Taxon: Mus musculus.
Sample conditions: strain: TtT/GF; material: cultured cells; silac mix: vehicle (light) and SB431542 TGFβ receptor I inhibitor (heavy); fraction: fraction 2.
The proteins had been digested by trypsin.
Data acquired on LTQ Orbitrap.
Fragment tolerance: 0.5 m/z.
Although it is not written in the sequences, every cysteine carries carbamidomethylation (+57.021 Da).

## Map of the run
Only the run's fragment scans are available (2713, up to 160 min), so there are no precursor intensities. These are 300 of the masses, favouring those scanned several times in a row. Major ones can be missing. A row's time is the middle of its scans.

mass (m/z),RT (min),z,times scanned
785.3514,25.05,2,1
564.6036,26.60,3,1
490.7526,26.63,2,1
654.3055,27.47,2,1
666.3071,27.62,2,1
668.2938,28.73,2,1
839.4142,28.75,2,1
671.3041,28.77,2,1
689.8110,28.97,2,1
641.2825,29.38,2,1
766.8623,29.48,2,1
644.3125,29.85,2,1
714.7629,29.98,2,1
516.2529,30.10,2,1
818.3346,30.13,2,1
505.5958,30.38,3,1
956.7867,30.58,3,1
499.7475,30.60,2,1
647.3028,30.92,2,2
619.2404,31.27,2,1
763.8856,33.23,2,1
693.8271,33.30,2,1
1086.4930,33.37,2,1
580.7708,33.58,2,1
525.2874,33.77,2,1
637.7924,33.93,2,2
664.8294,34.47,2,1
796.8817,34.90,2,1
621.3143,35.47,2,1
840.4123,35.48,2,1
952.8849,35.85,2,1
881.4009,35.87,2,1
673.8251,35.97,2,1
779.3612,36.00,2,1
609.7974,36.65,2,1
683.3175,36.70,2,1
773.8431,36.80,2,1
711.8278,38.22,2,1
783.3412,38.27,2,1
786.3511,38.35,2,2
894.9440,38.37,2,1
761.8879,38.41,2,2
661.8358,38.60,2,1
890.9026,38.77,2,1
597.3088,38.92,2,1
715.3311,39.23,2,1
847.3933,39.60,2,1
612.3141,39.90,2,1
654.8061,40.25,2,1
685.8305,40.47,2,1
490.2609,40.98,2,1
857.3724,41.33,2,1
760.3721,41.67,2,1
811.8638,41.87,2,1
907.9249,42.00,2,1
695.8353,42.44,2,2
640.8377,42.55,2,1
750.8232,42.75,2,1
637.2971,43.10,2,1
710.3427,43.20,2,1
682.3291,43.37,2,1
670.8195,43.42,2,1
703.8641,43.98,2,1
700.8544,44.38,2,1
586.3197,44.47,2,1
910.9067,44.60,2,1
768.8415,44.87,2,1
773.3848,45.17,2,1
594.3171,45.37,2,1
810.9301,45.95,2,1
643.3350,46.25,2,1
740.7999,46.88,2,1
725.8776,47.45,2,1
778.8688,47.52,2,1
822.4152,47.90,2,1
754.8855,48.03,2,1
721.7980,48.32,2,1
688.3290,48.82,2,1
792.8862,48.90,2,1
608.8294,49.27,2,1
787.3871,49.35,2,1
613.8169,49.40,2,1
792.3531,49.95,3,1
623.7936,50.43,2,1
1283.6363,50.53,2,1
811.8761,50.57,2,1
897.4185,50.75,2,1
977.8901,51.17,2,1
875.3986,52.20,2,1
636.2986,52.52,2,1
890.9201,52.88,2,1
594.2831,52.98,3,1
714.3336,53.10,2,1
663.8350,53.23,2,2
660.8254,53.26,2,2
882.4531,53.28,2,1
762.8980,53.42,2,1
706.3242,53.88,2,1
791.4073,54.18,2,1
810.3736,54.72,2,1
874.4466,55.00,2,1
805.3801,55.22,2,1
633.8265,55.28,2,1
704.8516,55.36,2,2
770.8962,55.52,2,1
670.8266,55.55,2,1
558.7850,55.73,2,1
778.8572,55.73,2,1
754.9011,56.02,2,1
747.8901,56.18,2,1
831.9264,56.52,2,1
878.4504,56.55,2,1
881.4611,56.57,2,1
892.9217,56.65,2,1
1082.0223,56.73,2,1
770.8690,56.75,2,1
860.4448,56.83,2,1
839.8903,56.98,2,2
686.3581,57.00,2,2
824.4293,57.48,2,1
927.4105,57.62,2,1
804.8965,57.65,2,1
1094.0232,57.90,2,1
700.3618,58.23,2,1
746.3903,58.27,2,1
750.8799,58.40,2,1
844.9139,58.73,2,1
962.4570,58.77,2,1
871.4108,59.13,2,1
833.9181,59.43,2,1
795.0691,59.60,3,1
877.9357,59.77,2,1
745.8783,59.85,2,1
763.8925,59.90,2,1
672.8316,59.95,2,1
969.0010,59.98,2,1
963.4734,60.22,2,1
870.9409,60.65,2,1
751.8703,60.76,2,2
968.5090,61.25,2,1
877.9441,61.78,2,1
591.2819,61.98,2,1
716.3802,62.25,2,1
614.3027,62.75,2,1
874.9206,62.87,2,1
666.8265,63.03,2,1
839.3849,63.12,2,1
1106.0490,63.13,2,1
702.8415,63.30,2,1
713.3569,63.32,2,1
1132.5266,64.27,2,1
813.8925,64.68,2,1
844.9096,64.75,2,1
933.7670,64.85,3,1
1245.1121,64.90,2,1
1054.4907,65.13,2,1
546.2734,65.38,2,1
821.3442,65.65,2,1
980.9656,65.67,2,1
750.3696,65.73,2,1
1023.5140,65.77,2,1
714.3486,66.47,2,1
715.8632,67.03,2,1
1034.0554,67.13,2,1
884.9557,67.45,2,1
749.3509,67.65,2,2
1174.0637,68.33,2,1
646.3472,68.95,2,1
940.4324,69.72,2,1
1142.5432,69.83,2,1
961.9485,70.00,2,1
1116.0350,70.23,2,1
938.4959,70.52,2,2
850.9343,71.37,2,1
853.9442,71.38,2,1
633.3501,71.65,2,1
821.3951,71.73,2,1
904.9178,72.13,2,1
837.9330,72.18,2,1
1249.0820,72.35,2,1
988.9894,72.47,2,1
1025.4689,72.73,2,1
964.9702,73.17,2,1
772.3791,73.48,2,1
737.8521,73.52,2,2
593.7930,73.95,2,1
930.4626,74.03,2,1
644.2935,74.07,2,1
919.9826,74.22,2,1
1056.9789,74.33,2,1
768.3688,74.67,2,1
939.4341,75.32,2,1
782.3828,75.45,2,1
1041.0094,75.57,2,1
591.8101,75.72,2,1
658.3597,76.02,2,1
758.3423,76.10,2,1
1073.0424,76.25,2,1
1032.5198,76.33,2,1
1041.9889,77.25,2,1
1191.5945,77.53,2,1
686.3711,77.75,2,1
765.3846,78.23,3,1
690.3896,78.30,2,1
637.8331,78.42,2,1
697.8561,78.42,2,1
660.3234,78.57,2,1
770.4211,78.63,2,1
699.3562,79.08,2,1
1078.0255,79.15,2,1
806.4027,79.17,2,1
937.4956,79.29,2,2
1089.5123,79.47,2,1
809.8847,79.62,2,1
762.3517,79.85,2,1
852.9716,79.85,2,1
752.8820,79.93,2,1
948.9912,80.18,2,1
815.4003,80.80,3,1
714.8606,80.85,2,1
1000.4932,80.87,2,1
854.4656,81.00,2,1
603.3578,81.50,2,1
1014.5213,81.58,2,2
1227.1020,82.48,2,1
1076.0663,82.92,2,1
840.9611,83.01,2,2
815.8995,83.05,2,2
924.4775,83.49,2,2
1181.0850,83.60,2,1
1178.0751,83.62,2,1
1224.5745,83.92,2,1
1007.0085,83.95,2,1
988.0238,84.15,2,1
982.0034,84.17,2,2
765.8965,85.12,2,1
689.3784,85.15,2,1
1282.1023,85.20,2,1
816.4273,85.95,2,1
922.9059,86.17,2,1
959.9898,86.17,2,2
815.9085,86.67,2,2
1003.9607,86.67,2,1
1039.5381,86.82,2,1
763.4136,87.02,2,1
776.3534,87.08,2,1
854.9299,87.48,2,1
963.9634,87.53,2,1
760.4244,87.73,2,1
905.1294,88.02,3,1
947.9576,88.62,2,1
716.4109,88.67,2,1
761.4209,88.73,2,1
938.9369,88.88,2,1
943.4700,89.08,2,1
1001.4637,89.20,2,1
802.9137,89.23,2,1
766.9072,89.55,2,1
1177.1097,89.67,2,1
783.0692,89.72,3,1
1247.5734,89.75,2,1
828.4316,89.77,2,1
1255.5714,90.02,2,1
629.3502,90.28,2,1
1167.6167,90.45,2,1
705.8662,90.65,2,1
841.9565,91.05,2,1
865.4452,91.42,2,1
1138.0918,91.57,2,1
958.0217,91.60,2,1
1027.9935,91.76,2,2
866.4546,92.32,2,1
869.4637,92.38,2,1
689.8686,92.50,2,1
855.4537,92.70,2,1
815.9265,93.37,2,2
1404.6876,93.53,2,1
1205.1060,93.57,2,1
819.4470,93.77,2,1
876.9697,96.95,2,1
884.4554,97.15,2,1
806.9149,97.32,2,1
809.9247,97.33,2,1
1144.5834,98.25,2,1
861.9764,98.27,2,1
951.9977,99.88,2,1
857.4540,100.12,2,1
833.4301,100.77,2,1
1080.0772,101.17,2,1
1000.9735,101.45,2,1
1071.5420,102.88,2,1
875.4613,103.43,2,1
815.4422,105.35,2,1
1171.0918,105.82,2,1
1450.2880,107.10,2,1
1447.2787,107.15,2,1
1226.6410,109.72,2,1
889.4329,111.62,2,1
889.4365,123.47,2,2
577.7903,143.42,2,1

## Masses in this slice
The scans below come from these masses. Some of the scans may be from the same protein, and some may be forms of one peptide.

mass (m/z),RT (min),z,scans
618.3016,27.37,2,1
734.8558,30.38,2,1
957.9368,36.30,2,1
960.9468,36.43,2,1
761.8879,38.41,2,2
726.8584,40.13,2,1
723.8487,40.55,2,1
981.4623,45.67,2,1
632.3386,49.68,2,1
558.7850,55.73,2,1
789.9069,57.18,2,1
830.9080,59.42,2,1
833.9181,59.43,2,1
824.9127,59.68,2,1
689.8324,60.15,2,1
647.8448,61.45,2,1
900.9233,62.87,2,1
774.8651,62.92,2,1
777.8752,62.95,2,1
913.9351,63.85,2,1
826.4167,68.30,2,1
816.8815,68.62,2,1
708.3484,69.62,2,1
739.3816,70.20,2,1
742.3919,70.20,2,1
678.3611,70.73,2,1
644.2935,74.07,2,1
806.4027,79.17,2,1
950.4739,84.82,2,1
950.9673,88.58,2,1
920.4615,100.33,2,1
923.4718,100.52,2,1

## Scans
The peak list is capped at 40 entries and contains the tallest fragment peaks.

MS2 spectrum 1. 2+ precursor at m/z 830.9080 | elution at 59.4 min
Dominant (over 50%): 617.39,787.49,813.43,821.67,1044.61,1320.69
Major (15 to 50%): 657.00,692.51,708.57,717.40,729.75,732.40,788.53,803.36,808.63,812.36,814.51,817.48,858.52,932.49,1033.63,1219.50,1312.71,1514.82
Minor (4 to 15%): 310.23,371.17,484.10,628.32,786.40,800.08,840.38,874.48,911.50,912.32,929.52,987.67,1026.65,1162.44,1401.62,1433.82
Peak identities: {"617.39": "y5+", "732.40": "y6+", "803.36": "y7+", "932.49": "y8+", "1033.63": "y9+", "1219.50": "y11+", "1320.69": "y12+", "1433.82": "y13+", "717.40": "y13++", "628.32": "b6+", "858.52": "b8+", "929.52": "b9+", "1044.61": "b10+", "1401.62": "b13+", "1514.82": "b14+", "786.40": "y7-NH3+", "708.57": "y13-H2O++", "840.38": "b8-H2O+", "911.50": "b9-H2O+", "1026.65": "b10-H2O+", "821.67": "parent-H2O++"}
Top candidate: NLLTGETEADPEMIK
Conf.: 99%

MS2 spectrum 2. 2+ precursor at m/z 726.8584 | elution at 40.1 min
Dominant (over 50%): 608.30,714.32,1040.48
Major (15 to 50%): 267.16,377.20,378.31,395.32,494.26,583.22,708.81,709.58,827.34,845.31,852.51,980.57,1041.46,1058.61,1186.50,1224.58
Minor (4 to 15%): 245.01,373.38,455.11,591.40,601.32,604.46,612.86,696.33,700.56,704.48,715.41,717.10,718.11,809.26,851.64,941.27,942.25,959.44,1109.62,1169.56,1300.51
Peak identities: {"267.16": "y2+", "395.32": "y3+", "494.26": "y4+", "608.30": "y5+", "852.51": "y7+", "980.57": "y8+", "1109.62": "y9+", "1224.58": "y10+", "612.86": "y10++", "601.32": "b5+", "845.31": "b7+", "959.44": "b8+", "1058.61": "b9+", "1186.50": "b10+", "1300.51": "b11+", "377.20": "y3-H2O+", "591.40": "y5-NH3+", "704.48": "y6-NH3+", "455.11": "b4-H2O+", "583.22": "b5-H2O+", "714.32": "b6-H2O+", "827.34": "b7-H2O+", "941.27": "b8-H2O+", "1040.48": "b9-H2O+", "1169.56": "b10-NH3+", "718.11": "parent-H2O++", "715.41": "b6-H2O+ iso1"}
Top candidate: EVDEQMLNVQNK(+6)
Conf.: 99%

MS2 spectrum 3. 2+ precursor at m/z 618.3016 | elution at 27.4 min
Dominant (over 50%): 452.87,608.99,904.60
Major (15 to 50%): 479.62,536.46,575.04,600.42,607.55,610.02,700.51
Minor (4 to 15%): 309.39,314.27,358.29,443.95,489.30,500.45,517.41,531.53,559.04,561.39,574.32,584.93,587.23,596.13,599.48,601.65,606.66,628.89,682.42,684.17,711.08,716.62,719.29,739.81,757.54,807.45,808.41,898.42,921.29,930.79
Peak identities: {"309.39": "y2+", "479.62": "y4+", "536.46": "y5+", "607.55": "y6+", "904.60": "y9+", "452.87": "y9++", "517.41": "y10++", "500.45": "b5+", "700.51": "b7+", "757.54": "b8+", "314.27": "b3-H2O+", "682.42": "b7-H2O+", "608.99": "parent-H2O++"}
Top candidate: DSEPAEAGGIQR(+6)
Conf.: 99%

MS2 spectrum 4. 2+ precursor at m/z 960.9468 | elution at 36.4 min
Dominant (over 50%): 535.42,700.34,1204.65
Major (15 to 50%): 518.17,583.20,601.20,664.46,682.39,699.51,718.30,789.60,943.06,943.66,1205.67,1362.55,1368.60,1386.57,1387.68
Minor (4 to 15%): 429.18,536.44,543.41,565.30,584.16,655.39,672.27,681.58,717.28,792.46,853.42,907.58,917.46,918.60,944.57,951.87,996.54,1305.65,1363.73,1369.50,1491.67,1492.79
Peak identities: {"535.42": "y5+", "664.46": "y6+", "792.46": "y8+", "907.58": "y9+", "1204.65": "y12+", "1305.65": "y13+", "1362.55": "y14+", "1491.67": "y15+", "917.46": "y18++", "717.28": "b7+", "1386.57": "b14+", "700.34": "b7-NH3+", "996.54": "b10-H2O+", "1368.60": "b14-H2O+", "951.87": "parent-H2O++", "536.44": "y5+ iso1", "1205.67": "y12+ iso1", "1363.73": "y14+ iso1", "1369.50": "b14-H2O+ iso1", "1387.68": "b14+ iso1", "1492.79": "y15+ iso1"}
Top candidate: SENVEGTPAEDGAEPGSLR(+6)
Conf.: 99%

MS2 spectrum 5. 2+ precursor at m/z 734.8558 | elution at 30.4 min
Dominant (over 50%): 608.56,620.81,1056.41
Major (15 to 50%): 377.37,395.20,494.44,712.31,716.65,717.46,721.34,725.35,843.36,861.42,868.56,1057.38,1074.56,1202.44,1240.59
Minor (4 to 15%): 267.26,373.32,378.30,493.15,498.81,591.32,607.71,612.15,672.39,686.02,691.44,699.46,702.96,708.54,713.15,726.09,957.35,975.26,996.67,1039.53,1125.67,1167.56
Against scan 2, this peptide measures about 15.99 Da heavier. Recurring here: that scan's y2+, y3+, y4+ and y5+. Moved by the same mass: that scan's b7+ to 861.42, b8+ to 975.26, b9+ to 1074.56, b10+ to 1202.44, y7+ to 868.56.
Peak identities: {"267.26": "y2+", "395.20": "y3+", "494.44": "y4+", "608.56": "y5+", "721.34": "y6+", "868.56": "y7+", "996.67": "y8+", "498.81": "y8++", "1125.67": "y9+", "1240.59": "y10+", "620.81": "y10++", "861.42": "b7+", "975.26": "b8+", "1074.56": "b9+", "1202.44": "b10+", "377.37": "y3-H2O+", "591.32": "y5-NH3+", "843.36": "b7-H2O+", "957.35": "b8-H2O+", "1056.41": "b9-H2O+", "726.09": "parent-H2O++", "1057.38": "b9-H2O+ iso1"}
Top candidate: EVDEQM(ox)LNVQNK(+6)
Conf.: 99%

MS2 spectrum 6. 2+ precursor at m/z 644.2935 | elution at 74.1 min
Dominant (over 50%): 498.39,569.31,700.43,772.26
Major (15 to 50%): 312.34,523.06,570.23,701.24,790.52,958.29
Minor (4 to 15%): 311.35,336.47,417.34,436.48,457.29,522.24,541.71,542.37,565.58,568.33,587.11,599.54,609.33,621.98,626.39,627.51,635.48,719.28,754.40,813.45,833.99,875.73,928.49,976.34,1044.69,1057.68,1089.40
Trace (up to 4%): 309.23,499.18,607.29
Peak identities: {"312.34": "y2+", "498.39": "y3+", "569.31": "y4+", "700.43": "y5+", "813.45": "y6+", "928.49": "y7+", "1057.68": "y8+", "719.28": "b6+", "790.52": "b7+", "976.34": "b8+", "457.29": "b4-H2O+", "772.26": "b7-H2O+", "1089.40": "b9-H2O+", "635.48": "parent-H2O++", "570.23": "y4+ iso1"}
Top candidate: ETEDLMAWMR(+6)
Conf.: 99%

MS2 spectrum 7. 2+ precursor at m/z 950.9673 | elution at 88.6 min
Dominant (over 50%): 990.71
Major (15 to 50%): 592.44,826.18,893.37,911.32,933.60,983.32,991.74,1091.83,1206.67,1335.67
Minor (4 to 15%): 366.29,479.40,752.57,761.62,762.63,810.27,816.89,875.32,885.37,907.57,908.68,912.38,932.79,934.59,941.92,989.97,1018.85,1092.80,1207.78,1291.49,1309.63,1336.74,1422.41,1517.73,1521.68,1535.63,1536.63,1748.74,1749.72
Peak identities: {"366.29": "y4+", "479.40": "y5+", "592.44": "y6+", "762.63": "y8+", "990.71": "y10+", "1091.83": "y11+", "1206.67": "y12+", "1335.67": "y13+", "1521.68": "y15+", "761.62": "y15++", "826.18": "y16++", "907.57": "y17++", "810.27": "b7+", "911.32": "b8+", "1309.63": "b12+", "1422.41": "b13+", "1535.63": "b14+", "1748.74": "b17+", "752.57": "y15-H2O++", "816.89": "y16-H2O++", "1291.49": "b12-H2O+", "1517.73": "b14-H2O+", "893.37": "b8-H2O+ or y9+", "941.92": "parent-H2O++", "912.38": "b8+ iso1", "991.74": "y10+ iso1", "1092.80": "y11+ iso1", "1207.78": "y12+ iso1", "1336.74": "y13+ iso1", "1536.63": "b14+ iso1", "1749.72": "b17+ iso1"}
Top candidate: SYEGEEDTPMGLLLGGVK(+6)
Conf.: 99%

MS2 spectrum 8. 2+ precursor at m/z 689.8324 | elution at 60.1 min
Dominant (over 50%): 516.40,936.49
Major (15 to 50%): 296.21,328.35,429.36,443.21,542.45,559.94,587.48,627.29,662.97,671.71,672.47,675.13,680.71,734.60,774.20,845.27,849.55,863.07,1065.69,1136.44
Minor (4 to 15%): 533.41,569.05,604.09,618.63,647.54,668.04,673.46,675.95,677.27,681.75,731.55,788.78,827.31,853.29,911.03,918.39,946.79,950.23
Peak identities: {"328.35": "y2+", "429.36": "y3+", "516.40": "y4+", "587.48": "y5+", "734.60": "y6+", "849.55": "y7+", "936.49": "y8+", "1065.69": "y9+", "533.41": "y9++", "1136.44": "y10+", "569.05": "y10++", "443.21": "b4+", "296.21": "b3-H2O+", "627.29": "b6-H2O+"}
Top candidate: ELAESDFASTFR(+6)
Conf.: 99%

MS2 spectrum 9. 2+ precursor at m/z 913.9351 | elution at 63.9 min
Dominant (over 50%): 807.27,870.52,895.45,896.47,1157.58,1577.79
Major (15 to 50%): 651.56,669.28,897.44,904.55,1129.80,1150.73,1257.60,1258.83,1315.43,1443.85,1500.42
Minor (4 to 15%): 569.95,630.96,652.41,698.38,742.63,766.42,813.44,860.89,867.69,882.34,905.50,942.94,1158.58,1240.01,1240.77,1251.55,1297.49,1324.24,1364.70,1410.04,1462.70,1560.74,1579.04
Peak identities: {"1129.80": "y10+", "1257.60": "y11+", "1443.85": "y12+", "1500.42": "y13+", "807.27": "y14++", "698.38": "b6+", "813.44": "b7+", "1315.43": "b12+", "1462.70": "b13+", "1577.79": "b14+", "867.69": "b8-NH3+", "1297.49": "b12-H2O+", "1560.74": "b14-NH3+"}
Top candidate: NVLGWQDANSTEFDPK(+6)
Conf.: 99%

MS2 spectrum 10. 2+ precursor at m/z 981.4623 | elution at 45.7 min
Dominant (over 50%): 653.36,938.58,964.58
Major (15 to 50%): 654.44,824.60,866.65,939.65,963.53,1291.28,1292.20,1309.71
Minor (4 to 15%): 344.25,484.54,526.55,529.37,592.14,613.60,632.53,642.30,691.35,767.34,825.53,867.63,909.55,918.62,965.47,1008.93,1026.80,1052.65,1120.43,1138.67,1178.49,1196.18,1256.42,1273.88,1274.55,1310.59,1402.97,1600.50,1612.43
Peak identities: {"344.25": "y2+", "653.36": "y5+", "767.34": "y6+", "824.60": "y7+", "1052.65": "y9+", "1138.67": "b11+", "1309.71": "b13+", "1120.43": "b11-H2O+", "654.44": "y5+ iso1", "825.53": "y7+ iso1", "1310.59": "b13+ iso1"}
Top candidate: IDSAATSTYEVGNPPDYR(+6)
Conf.: 90%

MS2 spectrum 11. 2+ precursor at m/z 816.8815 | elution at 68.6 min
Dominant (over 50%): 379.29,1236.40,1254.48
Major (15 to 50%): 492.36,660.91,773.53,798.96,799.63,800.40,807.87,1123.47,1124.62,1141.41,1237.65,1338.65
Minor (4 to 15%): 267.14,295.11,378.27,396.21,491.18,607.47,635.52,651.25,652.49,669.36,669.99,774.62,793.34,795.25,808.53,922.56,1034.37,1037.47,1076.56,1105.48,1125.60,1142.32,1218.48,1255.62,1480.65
Peak identities: {"379.29": "y3+", "492.36": "y4+", "607.47": "y5+", "793.34": "y6+", "922.56": "y7+", "1037.47": "y8+", "1124.62": "y9+", "1237.65": "y10+", "1338.65": "y11+", "669.99": "y11++", "295.11": "b2+", "396.21": "b3+", "1141.41": "b9+", "1254.48": "b10+", "1480.65": "b12+", "660.91": "y11-H2O++", "378.27": "b3-H2O+", "491.18": "b4-H2O+", "1123.47": "b9-H2O+", "267.14": "a2+", "807.87": "parent-H2O++", "1125.60": "y9+ iso1", "1142.32": "b9+ iso1", "1255.62": "b10+ iso1"}
Top candidate: YMTISDEWDIPEK(+6)
Conf.: 99%

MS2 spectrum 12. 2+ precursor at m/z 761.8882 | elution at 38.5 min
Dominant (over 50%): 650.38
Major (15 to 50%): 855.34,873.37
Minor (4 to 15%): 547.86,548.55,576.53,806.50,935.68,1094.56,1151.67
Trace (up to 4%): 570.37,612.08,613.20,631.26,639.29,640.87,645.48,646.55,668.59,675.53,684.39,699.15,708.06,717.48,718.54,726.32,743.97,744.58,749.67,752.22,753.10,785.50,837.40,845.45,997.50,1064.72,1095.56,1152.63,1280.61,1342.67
Peak identities: {"650.38": "y6+", "749.67": "y7+", "806.50": "y8+", "935.68": "y9+", "1064.72": "y10+", "1280.61": "y12+", "717.48": "b6+", "873.37": "b8+", "855.34": "b8-H2O+", "845.45": "a8+"}
Top candidate: LESEEEGVPSTAIR(+6)
Conf.: 98%

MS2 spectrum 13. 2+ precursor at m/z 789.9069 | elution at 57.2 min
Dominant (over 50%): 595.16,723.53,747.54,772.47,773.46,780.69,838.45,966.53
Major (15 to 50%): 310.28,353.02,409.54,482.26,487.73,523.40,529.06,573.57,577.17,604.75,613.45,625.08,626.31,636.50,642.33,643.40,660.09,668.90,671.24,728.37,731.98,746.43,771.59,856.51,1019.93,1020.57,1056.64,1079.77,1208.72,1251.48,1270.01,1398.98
Peak identities: {"310.28": "y2+", "409.54": "y3+", "523.40": "y4+", "636.50": "y5+", "723.53": "y6+", "838.45": "y7+", "966.53": "y8+", "1079.77": "y9+", "1208.72": "y10+", "668.90": "y11++", "613.45": "b5+", "856.51": "b7+", "1056.64": "b9+", "660.09": "y11-H2O++", "482.26": "b4-H2O+", "780.69": "parent-H2O++"}
Top candidate: ELQELQDSLNVER(+6)
Conf.: 99%

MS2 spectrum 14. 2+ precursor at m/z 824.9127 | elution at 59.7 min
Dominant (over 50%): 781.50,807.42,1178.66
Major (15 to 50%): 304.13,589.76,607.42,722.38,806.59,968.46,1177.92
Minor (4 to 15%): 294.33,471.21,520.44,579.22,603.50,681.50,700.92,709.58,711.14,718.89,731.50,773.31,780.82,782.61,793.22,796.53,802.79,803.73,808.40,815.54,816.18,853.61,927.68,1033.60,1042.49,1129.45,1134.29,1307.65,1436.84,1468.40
Peak identities: {"294.33": "y2+", "520.44": "y4+", "607.42": "y5+", "722.38": "y6+", "853.61": "y7+", "968.46": "y8+", "1178.66": "y10+", "589.76": "y10++", "1307.65": "y11+", "1436.84": "y12+", "718.89": "y12++", "471.21": "b4+", "681.50": "b6+", "796.53": "b7+", "927.68": "b8+", "1042.49": "b9+", "1129.45": "b10+", "816.18": "parent-H2O++"}
Top candidate: LVEEPIDMDSPEIR(+6)
Conf.: 99%

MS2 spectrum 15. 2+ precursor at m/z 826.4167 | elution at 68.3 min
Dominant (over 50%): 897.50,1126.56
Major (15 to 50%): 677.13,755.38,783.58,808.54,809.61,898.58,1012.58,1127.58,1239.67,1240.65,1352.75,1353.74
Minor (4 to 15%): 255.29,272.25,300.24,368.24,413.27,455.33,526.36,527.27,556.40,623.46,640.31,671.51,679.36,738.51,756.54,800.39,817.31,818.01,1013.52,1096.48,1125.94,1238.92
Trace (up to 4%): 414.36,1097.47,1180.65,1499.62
Peak identities: {"368.24": "y4+", "455.33": "y5+", "556.40": "y6+", "671.51": "y7+", "800.39": "y8+", "897.50": "y9+", "1012.58": "y10+", "1126.56": "y11+", "1239.67": "y12+", "1352.75": "y13+", "677.13": "y13++", "300.24": "b2+", "413.27": "b3+", "526.36": "b4+", "640.31": "b5+", "755.38": "b6+", "1096.48": "b9+", "1499.62": "b14+", "623.46": "b5-NH3+", "738.51": "b6-NH3+", "1180.65": "b10-NH3+", "272.25": "a2+", "817.31": "parent-H2O++", "414.36": "b3+ iso1", "756.54": "b6+ iso1", "898.58": "y9+ iso1", "1013.52": "y10+ iso1", "1097.47": "b9+ iso1", "1127.58": "y11+ iso1", "1240.65": "y12+ iso1"}
Top candidate: WLLLNDPEDTSSGAK(+6)
Conf.: 99%

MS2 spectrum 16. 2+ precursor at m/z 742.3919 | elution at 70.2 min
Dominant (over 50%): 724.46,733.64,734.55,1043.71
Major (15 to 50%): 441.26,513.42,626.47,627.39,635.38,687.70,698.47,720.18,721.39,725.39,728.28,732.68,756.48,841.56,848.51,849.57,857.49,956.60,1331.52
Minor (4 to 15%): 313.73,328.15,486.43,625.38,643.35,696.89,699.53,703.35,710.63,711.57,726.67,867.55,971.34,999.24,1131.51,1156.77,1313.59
Peak identities: {"513.42": "y4+", "728.28": "y6+", "841.56": "y7+", "956.60": "y8+", "1043.71": "y9+", "1156.77": "y10+", "635.38": "y11++", "328.15": "b3+", "441.26": "b4+", "643.35": "b6+", "756.48": "b7+", "857.49": "b8+", "971.34": "b9+", "1131.51": "b10+", "1331.52": "b12+", "625.38": "b6-H2O+", "1313.59": "b12-H2O+", "733.64": "parent-H2O++"}
Top candidate: DVLLSDLTNCTVK(+6)
Conf.: 99%

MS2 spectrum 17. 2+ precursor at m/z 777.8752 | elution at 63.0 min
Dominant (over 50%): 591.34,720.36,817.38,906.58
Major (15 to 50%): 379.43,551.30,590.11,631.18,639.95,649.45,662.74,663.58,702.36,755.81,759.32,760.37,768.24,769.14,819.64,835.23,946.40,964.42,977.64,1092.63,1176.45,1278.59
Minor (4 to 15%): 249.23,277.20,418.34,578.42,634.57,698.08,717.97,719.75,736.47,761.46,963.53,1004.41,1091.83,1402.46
Peak identities: {"379.43": "y3+", "591.34": "y5+", "720.36": "y6+", "819.64": "y7+", "906.58": "y8+", "977.64": "y9+", "1092.63": "y10+", "1278.59": "y11+", "639.95": "y11++", "277.20": "b2+", "578.42": "b4+", "649.45": "b5+", "736.47": "b6+", "835.23": "b7+", "964.42": "b8+", "1176.45": "b10+", "1402.46": "b12+", "702.36": "y6-H2O+", "817.38": "b7-H2O+", "946.40": "b8-H2O+", "249.23": "a2+", "631.18": "b5-H2O+ or y11-H2O++", "769.14": "parent-H2O++"}
Top candidate: YLWDASVEPDPEK(+6)
Conf.: 99%

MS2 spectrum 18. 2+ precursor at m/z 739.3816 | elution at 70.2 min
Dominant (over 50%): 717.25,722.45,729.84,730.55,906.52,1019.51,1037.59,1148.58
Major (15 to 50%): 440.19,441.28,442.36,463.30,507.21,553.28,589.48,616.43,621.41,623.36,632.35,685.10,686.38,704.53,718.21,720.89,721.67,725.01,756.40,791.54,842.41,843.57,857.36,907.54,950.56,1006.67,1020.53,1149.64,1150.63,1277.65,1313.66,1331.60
Against scan 16, this peptide measures about 6.02 Da lighter. The peaks in common include scan 16's b7+ and b12+. Shifted by that mass: scan 16's y4+ to 507.21, y6+ to 722.45, y8+ to 950.56, y9+ to 1037.59, y10+ to 1150.63.
Peak identities: {"507.21": "y4+", "621.41": "y5+", "722.45": "y6+", "950.56": "y8+", "1037.59": "y9+", "1150.63": "y10+", "632.35": "y11++", "756.40": "b7+", "1331.60": "b12+", "623.36": "y11-H2O++", "1313.66": "b12-H2O+", "730.55": "parent-H2O++"}
Top candidate: DVLLSDLTNCTVK
Conf.: 99%

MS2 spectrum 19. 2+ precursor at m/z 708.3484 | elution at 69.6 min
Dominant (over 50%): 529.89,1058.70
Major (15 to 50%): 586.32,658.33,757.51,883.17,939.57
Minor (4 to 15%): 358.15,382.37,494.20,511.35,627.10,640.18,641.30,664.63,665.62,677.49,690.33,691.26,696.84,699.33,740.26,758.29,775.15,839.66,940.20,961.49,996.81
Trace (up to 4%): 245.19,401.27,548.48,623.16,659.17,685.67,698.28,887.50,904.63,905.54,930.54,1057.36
Peak identities: {"382.37": "y3+", "511.35": "y4+", "658.33": "y5+", "757.51": "y6+", "904.63": "y7+", "961.49": "y8+", "1058.70": "y9+", "529.89": "y9++", "586.32": "y10++", "245.19": "b2+", "358.15": "b3+", "641.30": "b6-H2O+ or y5-NH3+", "740.26": "b7-H2O+ or y6-NH3+", "699.33": "parent-H2O++", "659.17": "y5+ iso1"}
Top candidate: EDLPGFVFESNR(+6)
Conf.: 99%

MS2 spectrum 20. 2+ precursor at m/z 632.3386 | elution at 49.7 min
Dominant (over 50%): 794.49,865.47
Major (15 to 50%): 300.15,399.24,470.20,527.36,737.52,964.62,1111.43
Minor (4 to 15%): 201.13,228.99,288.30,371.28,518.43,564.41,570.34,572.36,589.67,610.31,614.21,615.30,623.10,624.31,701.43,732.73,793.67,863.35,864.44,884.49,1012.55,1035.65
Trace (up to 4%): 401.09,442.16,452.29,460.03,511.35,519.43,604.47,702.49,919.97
Peak identities: {"511.35": "y4+", "737.52": "y6+", "794.49": "y7+", "865.47": "y8+", "964.62": "y9+", "1035.65": "y10+", "518.43": "y10++", "228.99": "b2+", "300.15": "b3+", "399.24": "b4+", "470.20": "b5+", "527.36": "b6+", "884.49": "b9+", "1012.55": "b10+", "1111.43": "b11+", "452.29": "b5-H2O+", "201.13": "a2+", "371.28": "a4+"}
Top candidate: DLAVAGPEMQVK(+6)
Conf.: 99%

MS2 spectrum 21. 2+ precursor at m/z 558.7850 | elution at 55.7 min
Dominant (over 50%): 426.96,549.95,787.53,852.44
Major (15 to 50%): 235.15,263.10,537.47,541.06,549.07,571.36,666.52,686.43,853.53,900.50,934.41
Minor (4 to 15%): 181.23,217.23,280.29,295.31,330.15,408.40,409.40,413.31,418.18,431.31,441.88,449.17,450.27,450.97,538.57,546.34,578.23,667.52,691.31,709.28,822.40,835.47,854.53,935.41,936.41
Peak identities: {"181.23": "y1+", "295.31": "y2+", "408.40": "y3+", "571.36": "y4+", "686.43": "y5+", "787.53": "y6+", "900.50": "y7+", "450.97": "y7++", "217.23": "b2+", "330.15": "b3+", "431.31": "b4+", "546.34": "b5+", "709.28": "b6+", "822.40": "b7+", "441.88": "y7-H2O++", "413.31": "b4-H2O+", "691.31": "b6-H2O+", "549.95": "parent-H2O++"}
Top candidate: TDLTDYLNR(+6)
Conf.: 99%

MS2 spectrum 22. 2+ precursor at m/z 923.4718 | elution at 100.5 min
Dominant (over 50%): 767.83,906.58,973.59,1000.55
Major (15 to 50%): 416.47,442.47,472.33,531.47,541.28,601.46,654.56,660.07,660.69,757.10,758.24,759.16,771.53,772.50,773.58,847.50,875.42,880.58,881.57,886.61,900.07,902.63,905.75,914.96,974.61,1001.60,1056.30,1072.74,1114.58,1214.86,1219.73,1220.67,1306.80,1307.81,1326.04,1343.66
Peak identities: {"472.33": "y4+", "601.46": "y5+", "771.53": "y7+", "1000.55": "y9+", "1214.86": "y11+", "1114.58": "b11-H2O+", "914.96": "parent-H2O++", "772.50": "y7+ iso1", "1001.60": "y9+ iso1"}
Top candidate: DGMSLQTLTQGLETFAK(+6)
Conf.: 70%

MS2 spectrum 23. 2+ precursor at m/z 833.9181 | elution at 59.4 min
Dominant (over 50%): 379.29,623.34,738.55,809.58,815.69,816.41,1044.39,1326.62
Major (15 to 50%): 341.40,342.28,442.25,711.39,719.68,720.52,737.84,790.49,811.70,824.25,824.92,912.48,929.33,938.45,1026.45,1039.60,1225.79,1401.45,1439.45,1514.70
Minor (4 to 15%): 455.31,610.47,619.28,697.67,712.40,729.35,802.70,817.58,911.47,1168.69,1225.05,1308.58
Compared with scan 1, this peptide measures about 6.02 Da heavier. Shared peaks include scan 1's b9+, b10+, b13+ and b14+. Moved by the same mass: scan 1's y5+ to 623.34, y6+ to 738.55, y7+ to 809.58, y8+ to 938.45, y9+ to 1039.60.
Peak identities: {"623.34": "y5+", "738.55": "y6+", "809.58": "y7+", "938.45": "y8+", "1039.60": "y9+", "1168.69": "y10+", "1225.79": "y11+", "1326.62": "y12+", "1439.45": "y13+", "720.52": "y13++", "341.40": "b3+", "442.25": "b4+", "729.35": "b7+", "929.33": "b9+", "1044.39": "b10+", "1401.45": "b13+", "1514.70": "b14+", "379.29": "y3-H2O+", "1308.58": "y12-H2O+", "610.47": "b6-H2O+", "711.39": "b7-H2O+", "911.47": "b9-H2O+", "912.48": "b9-NH3+", "1026.45": "b10-H2O+", "824.92": "parent-H2O++"}
Top candidate: NLLTGETEADPEMIK(+6)
Conf.: 99%

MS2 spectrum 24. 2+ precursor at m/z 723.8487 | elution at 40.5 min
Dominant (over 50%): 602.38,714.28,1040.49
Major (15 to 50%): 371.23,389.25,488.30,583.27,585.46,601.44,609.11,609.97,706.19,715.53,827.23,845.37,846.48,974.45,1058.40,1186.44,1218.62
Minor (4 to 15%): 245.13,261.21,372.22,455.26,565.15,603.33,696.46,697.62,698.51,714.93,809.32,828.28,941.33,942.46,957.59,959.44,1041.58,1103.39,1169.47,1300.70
Relative to scan 2, the neutral mass is about 6.02 Da lighter. Recurring here: that scan's b7+, b8+, b9+ and b10+. Shifted by that mass: that scan's y2+ to 261.21, y3+ to 389.25, y4+ to 488.30, y5+ to 602.38, y7+ to 846.48.
Peak identities: {"261.21": "y2+", "389.25": "y3+", "488.30": "y4+", "602.38": "y5+", "715.53": "y6+", "846.48": "y7+", "974.45": "y8+", "1218.62": "y10+", "845.37": "b7+", "959.44": "b8+", "1058.40": "b9+", "1186.44": "b10+", "371.23": "y3-H2O+", "957.59": "y8-NH3+", "455.26": "b4-H2O+", "583.27": "b5-H2O+", "941.33": "b8-H2O+", "942.46": "b8-NH3+", "1040.49": "b9-H2O+", "1169.47": "b10-NH3+", "1300.70": "b11+ or y11-NH3+", "714.93": "parent-H2O++", "603.33": "y5+ iso1", "1041.58": "b9-H2O+ iso1"}
Top candidate: EVDEQMLNVQNK
Conf.: 99%

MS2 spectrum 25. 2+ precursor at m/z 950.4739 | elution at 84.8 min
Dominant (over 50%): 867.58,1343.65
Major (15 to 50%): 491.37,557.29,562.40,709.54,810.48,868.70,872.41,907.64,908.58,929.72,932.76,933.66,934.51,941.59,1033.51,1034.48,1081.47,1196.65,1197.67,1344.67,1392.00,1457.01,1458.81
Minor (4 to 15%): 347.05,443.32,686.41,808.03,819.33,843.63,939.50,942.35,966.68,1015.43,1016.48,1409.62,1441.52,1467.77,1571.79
Peak identities: {"491.37": "y5+", "562.40": "y6+", "709.54": "y7+", "810.48": "y8+", "867.58": "y9+", "966.68": "y10+", "1081.47": "y11+", "1196.65": "y12+", "1343.65": "y13+", "1571.79": "y15+", "557.29": "b5+", "819.33": "b7+", "934.51": "b8+", "1033.51": "b9+", "1409.62": "b13+", "686.41": "b6-H2O+", "1016.48": "b9-NH3+", "941.59": "parent-H2O++", "868.70": "y9+ iso1", "1034.48": "b9+ iso1", "1197.67": "y12+ iso1", "1344.67": "y13+ iso1"}
Top candidate: SQLDLFDDVGTFASGPPK(+6)
Conf.: 99%

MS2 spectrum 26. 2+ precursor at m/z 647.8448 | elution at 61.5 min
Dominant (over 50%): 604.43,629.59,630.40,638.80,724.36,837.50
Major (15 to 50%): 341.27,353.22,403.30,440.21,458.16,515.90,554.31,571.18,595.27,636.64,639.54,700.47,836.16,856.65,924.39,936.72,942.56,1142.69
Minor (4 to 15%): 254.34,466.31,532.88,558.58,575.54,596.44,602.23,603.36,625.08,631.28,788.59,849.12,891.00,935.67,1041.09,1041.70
Peak identities: {"254.34": "y2+", "353.22": "y3+", "466.31": "y4+", "595.27": "y5+", "724.36": "y6+", "837.50": "y7+", "936.72": "y8+", "458.16": "b5+", "571.18": "b6+", "700.47": "b7+", "942.56": "b9+", "1041.70": "b10+", "1142.69": "b11+", "341.27": "b4-H2O+", "440.21": "b5-H2O+", "924.39": "b9-H2O+", "638.80": "parent-H2O++", "596.44": "y5+ iso1"}
Top candidate: GDGEVLEEIVTK(+6)
Conf.: 99%

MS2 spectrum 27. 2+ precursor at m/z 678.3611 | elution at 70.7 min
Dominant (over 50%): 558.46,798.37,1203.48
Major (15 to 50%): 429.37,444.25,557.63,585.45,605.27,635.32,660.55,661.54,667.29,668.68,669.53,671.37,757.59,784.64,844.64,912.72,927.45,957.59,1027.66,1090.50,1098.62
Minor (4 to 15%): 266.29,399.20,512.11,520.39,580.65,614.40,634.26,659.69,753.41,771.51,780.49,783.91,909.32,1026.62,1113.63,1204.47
Peak identities: {"266.29": "y2+", "429.37": "y3+", "558.46": "y4+", "671.37": "y5+", "784.64": "y6+", "912.72": "y7+", "1027.66": "y8+", "1098.62": "y9+", "614.40": "y10++", "444.25": "b5+", "798.37": "b8+", "927.45": "b9+", "1090.50": "b10+", "1203.48": "b11+", "667.29": "b7-H2O+", "780.49": "b8-H2O+", "669.53": "parent-H2O++", "1204.47": "b11+ iso1"}
Top candidate: GAEADQIIEYLK(+6)
Conf.: 99%

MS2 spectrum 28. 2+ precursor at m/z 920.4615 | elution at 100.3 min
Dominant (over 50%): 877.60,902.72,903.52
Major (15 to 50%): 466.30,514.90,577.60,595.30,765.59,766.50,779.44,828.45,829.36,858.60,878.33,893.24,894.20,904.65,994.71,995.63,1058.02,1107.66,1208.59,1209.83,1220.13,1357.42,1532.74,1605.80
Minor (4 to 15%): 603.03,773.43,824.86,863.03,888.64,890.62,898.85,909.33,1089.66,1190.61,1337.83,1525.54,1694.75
Peak identities: {"466.30": "y4+", "595.30": "y5+", "765.59": "y7+", "893.24": "y8+", "994.71": "y9+", "1107.66": "y10+", "1208.59": "y11+", "863.03": "y16++", "1089.66": "y10-H2O+", "1190.61": "y11-H2O+", "828.45": "b8-H2O+", "829.36": "b8-NH3+", "1605.80": "b15-NH3+", "766.50": "y7+ iso1", "894.20": "y8+ iso1", "995.63": "y9+ iso1"}
Top candidate: DGMSLQTLTQGLETFAK
Conf.: 99%

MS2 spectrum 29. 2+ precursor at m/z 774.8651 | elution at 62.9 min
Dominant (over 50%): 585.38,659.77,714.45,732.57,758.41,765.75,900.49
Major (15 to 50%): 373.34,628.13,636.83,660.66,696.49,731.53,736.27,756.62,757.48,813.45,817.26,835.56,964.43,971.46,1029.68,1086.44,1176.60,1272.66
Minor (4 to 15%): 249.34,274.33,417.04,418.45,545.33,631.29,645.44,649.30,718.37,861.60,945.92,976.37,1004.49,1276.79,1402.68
Against scan 17, the neutral mass is about 6.02 Da lighter. Recurring here: scan 17's b5+, b6+, b7+, b8+, b10+ and b12+. Shifted by that mass: scan 17's y3+ to 373.34, y5+ to 585.38, y6+ to 714.45, y7+ to 813.45, y8+ to 900.49.
Peak identities: {"373.34": "y3+", "585.38": "y5+", "714.45": "y6+", "813.45": "y7+", "900.49": "y8+", "971.46": "y9+", "1086.44": "y10+", "1272.66": "y11+", "636.83": "y11++", "649.30": "b5+", "736.27": "b6+", "835.56": "b7+", "964.43": "b8+", "1176.60": "b10+", "1402.68": "b12+", "696.49": "y6-H2O+", "628.13": "y11-H2O++", "631.29": "b5-H2O+", "718.37": "b6-H2O+", "249.34": "a2+", "765.75": "parent-H2O++"}
Top candidate: YLWDASVEPDPEK
Conf.: 99%

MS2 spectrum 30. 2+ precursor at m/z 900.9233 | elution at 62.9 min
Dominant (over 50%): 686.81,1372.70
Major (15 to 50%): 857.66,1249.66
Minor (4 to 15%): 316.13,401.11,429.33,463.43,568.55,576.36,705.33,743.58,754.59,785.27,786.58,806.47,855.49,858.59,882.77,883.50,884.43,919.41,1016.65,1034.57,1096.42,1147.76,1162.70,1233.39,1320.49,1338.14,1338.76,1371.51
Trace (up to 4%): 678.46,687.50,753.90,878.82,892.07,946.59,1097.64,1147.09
Peak identities: {"568.55": "y5+", "786.58": "y7+", "1016.65": "y9+", "1147.76": "y10+", "1372.70": "y12+", "686.81": "y12++", "743.58": "y13++", "316.13": "b3+", "429.33": "b4+", "785.27": "b7+", "1233.39": "b11+", "1320.49": "b12+", "463.43": "y4-H2O+", "401.11": "a4+", "883.50": "y8-H2O+ or b8-NH3+", "892.07": "parent-H2O++"}
Top candidate: AEDIPQMDDAFSQTVK(+6)
Conf.: 90%

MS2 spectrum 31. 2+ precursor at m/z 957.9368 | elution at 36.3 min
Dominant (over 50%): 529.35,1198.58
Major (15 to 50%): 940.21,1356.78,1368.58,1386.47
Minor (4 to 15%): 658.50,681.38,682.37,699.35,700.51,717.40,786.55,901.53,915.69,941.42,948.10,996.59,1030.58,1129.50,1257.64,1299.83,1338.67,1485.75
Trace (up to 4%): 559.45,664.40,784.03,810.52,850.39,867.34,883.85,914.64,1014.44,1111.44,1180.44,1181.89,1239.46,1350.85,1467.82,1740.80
Compared with scan 4, this peptide measures about 6.02 Da lighter. Shared peaks include scan 4's b7+ and b14+. Moved by the same mass: that scan's y5+ to 529.35, y6+ to 658.50, y8+ to 786.55, y9+ to 901.53, y12+ to 1198.58.
Peak identities: {"529.35": "y5+", "658.50": "y6+", "786.55": "y8+", "901.53": "y9+", "1030.58": "y10+", "1198.58": "y12+", "1299.83": "y13+", "1356.78": "y14+", "1485.75": "y15+", "914.64": "y18++", "559.45": "b5+", "717.40": "b7+", "1014.44": "b10+", "1129.50": "b11+", "1257.64": "b13+", "1386.47": "b14+", "1740.80": "b18+", "1338.67": "y14-H2O+", "1467.82": "y15-H2O+", "784.03": "y16-H2O++", "699.35": "b7-H2O+", "867.34": "b9-H2O+", "996.59": "b10-H2O+", "1111.44": "b11-H2O+", "1239.46": "b13-H2O+", "1368.58": "b14-H2O+"}
Top candidate: SENVEGTPAEDGAEPGSLR
Conf.: 99%

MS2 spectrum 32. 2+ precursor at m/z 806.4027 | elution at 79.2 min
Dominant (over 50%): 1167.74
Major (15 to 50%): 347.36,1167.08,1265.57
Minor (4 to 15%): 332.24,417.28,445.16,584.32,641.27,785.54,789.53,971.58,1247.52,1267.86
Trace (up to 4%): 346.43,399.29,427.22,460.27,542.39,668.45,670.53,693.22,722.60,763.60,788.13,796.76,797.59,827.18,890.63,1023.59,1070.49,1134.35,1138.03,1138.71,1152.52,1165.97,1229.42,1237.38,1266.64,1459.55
Peak identities: {"785.54": "y6+", "971.58": "y7+", "1167.74": "y9+", "584.32": "y9++", "332.24": "b3+", "445.16": "b4+", "641.27": "b6+", "1459.55": "b12+", "427.22": "b4-H2O+", "417.28": "a4+"}
Top candidate: TDDIPVWDQEFLK(+6)
Conf.: 99%

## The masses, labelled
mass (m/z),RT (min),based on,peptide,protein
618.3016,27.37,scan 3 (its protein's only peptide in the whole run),DSEPAEAGGIQR(+6),Snx9 (rests on one peptide)
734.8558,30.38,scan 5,EVDEQM(ox)LNVQNK(+6),Tubb4b (or a close relative)
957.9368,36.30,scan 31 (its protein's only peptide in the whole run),SENVEGTPAEDGAEPGSLR,Top2a (rests on one peptide)
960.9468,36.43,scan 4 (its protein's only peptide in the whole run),SENVEGTPAEDGAEPGSLR(+6),Top2a (rests on one peptide)
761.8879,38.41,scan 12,LESEEEGVPSTAIR(+6),Cdk1
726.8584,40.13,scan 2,EVDEQMLNVQNK(+6),Tubb4b (or a close relative)
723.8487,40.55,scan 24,EVDEQMLNVQNK,Tubb4b (or a close relative)
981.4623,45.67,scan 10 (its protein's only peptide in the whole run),IDSAATSTYEVGNPPDYR(+6),Acp1 (rests on one peptide)
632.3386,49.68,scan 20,DLAVAGPEMQVK(+6),Mvp
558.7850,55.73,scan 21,TDLTDYLNR(+6),Uqcrc1
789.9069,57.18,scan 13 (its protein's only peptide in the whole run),ELQELQDSLNVER(+6),Tpr (rests on one peptide)
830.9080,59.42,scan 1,NLLTGETEADPEMIK,Clptm1
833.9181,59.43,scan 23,NLLTGETEADPEMIK(+6),Clptm1
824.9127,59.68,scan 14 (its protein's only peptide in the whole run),LVEEPIDMDSPEIR(+6),Pou1f1 (rests on one peptide)
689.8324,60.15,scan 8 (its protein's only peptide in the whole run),ELAESDFASTFR(+6),Cops7a (rests on one peptide)
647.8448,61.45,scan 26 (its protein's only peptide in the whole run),GDGEVLEEIVTK(+6),Arl6ip4 (rests on one peptide)
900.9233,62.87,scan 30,AEDIPQMDDAFSQTVK(+6),Myof
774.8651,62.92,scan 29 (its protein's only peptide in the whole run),YLWDASVEPDPEK,Ndufb7 (rests on one peptide)
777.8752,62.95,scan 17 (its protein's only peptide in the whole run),YLWDASVEPDPEK(+6),Ndufb7 (rests on one peptide)
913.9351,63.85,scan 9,NVLGWQDANSTEFDPK(+6),Ctps1
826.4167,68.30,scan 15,WLLLNDPEDTSSGAK(+6),Myof
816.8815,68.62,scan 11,YMTISDEWDIPEK(+6),Eif3b
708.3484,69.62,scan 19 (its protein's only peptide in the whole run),EDLPGFVFESNR(+6),Hectd1 (rests on one peptide)
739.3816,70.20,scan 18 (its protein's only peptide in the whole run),DVLLSDLTNCTVK,Tbcc (rests on one peptide)
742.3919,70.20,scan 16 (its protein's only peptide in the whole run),DVLLSDLTNCTVK(+6),Tbcc (rests on one peptide)
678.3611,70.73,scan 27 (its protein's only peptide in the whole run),GAEADQIIEYLK(+6),Aimp1 (rests on one peptide)
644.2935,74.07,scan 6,ETEDLMAWMR(+6),Trap1
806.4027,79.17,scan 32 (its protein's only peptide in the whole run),TDDIPVWDQEFLK(+6),Skp1 (rests on one peptide)
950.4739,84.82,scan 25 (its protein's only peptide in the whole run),SQLDLFDDVGTFASGPPK(+6),Arfgap2 (rests on one peptide)
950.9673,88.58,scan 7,SYEGEEDTPMGLLLGGVK(+6),Usp47
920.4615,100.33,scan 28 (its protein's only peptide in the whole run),DGMSLQTLTQGLETFAK,Mdp1 (rests on one peptide)
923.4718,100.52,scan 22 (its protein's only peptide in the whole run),DGMSLQTLTQGLETFAK(+6) (uncertain),"Mdp1, if the peptide is right (rests on one peptide)"

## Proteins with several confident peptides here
- Scans 15 and 30: 2 peptides of Myoferlin (Myof, Q69ZN7). These scans cover residues 299-313 and 367-382 of its 2048 residues.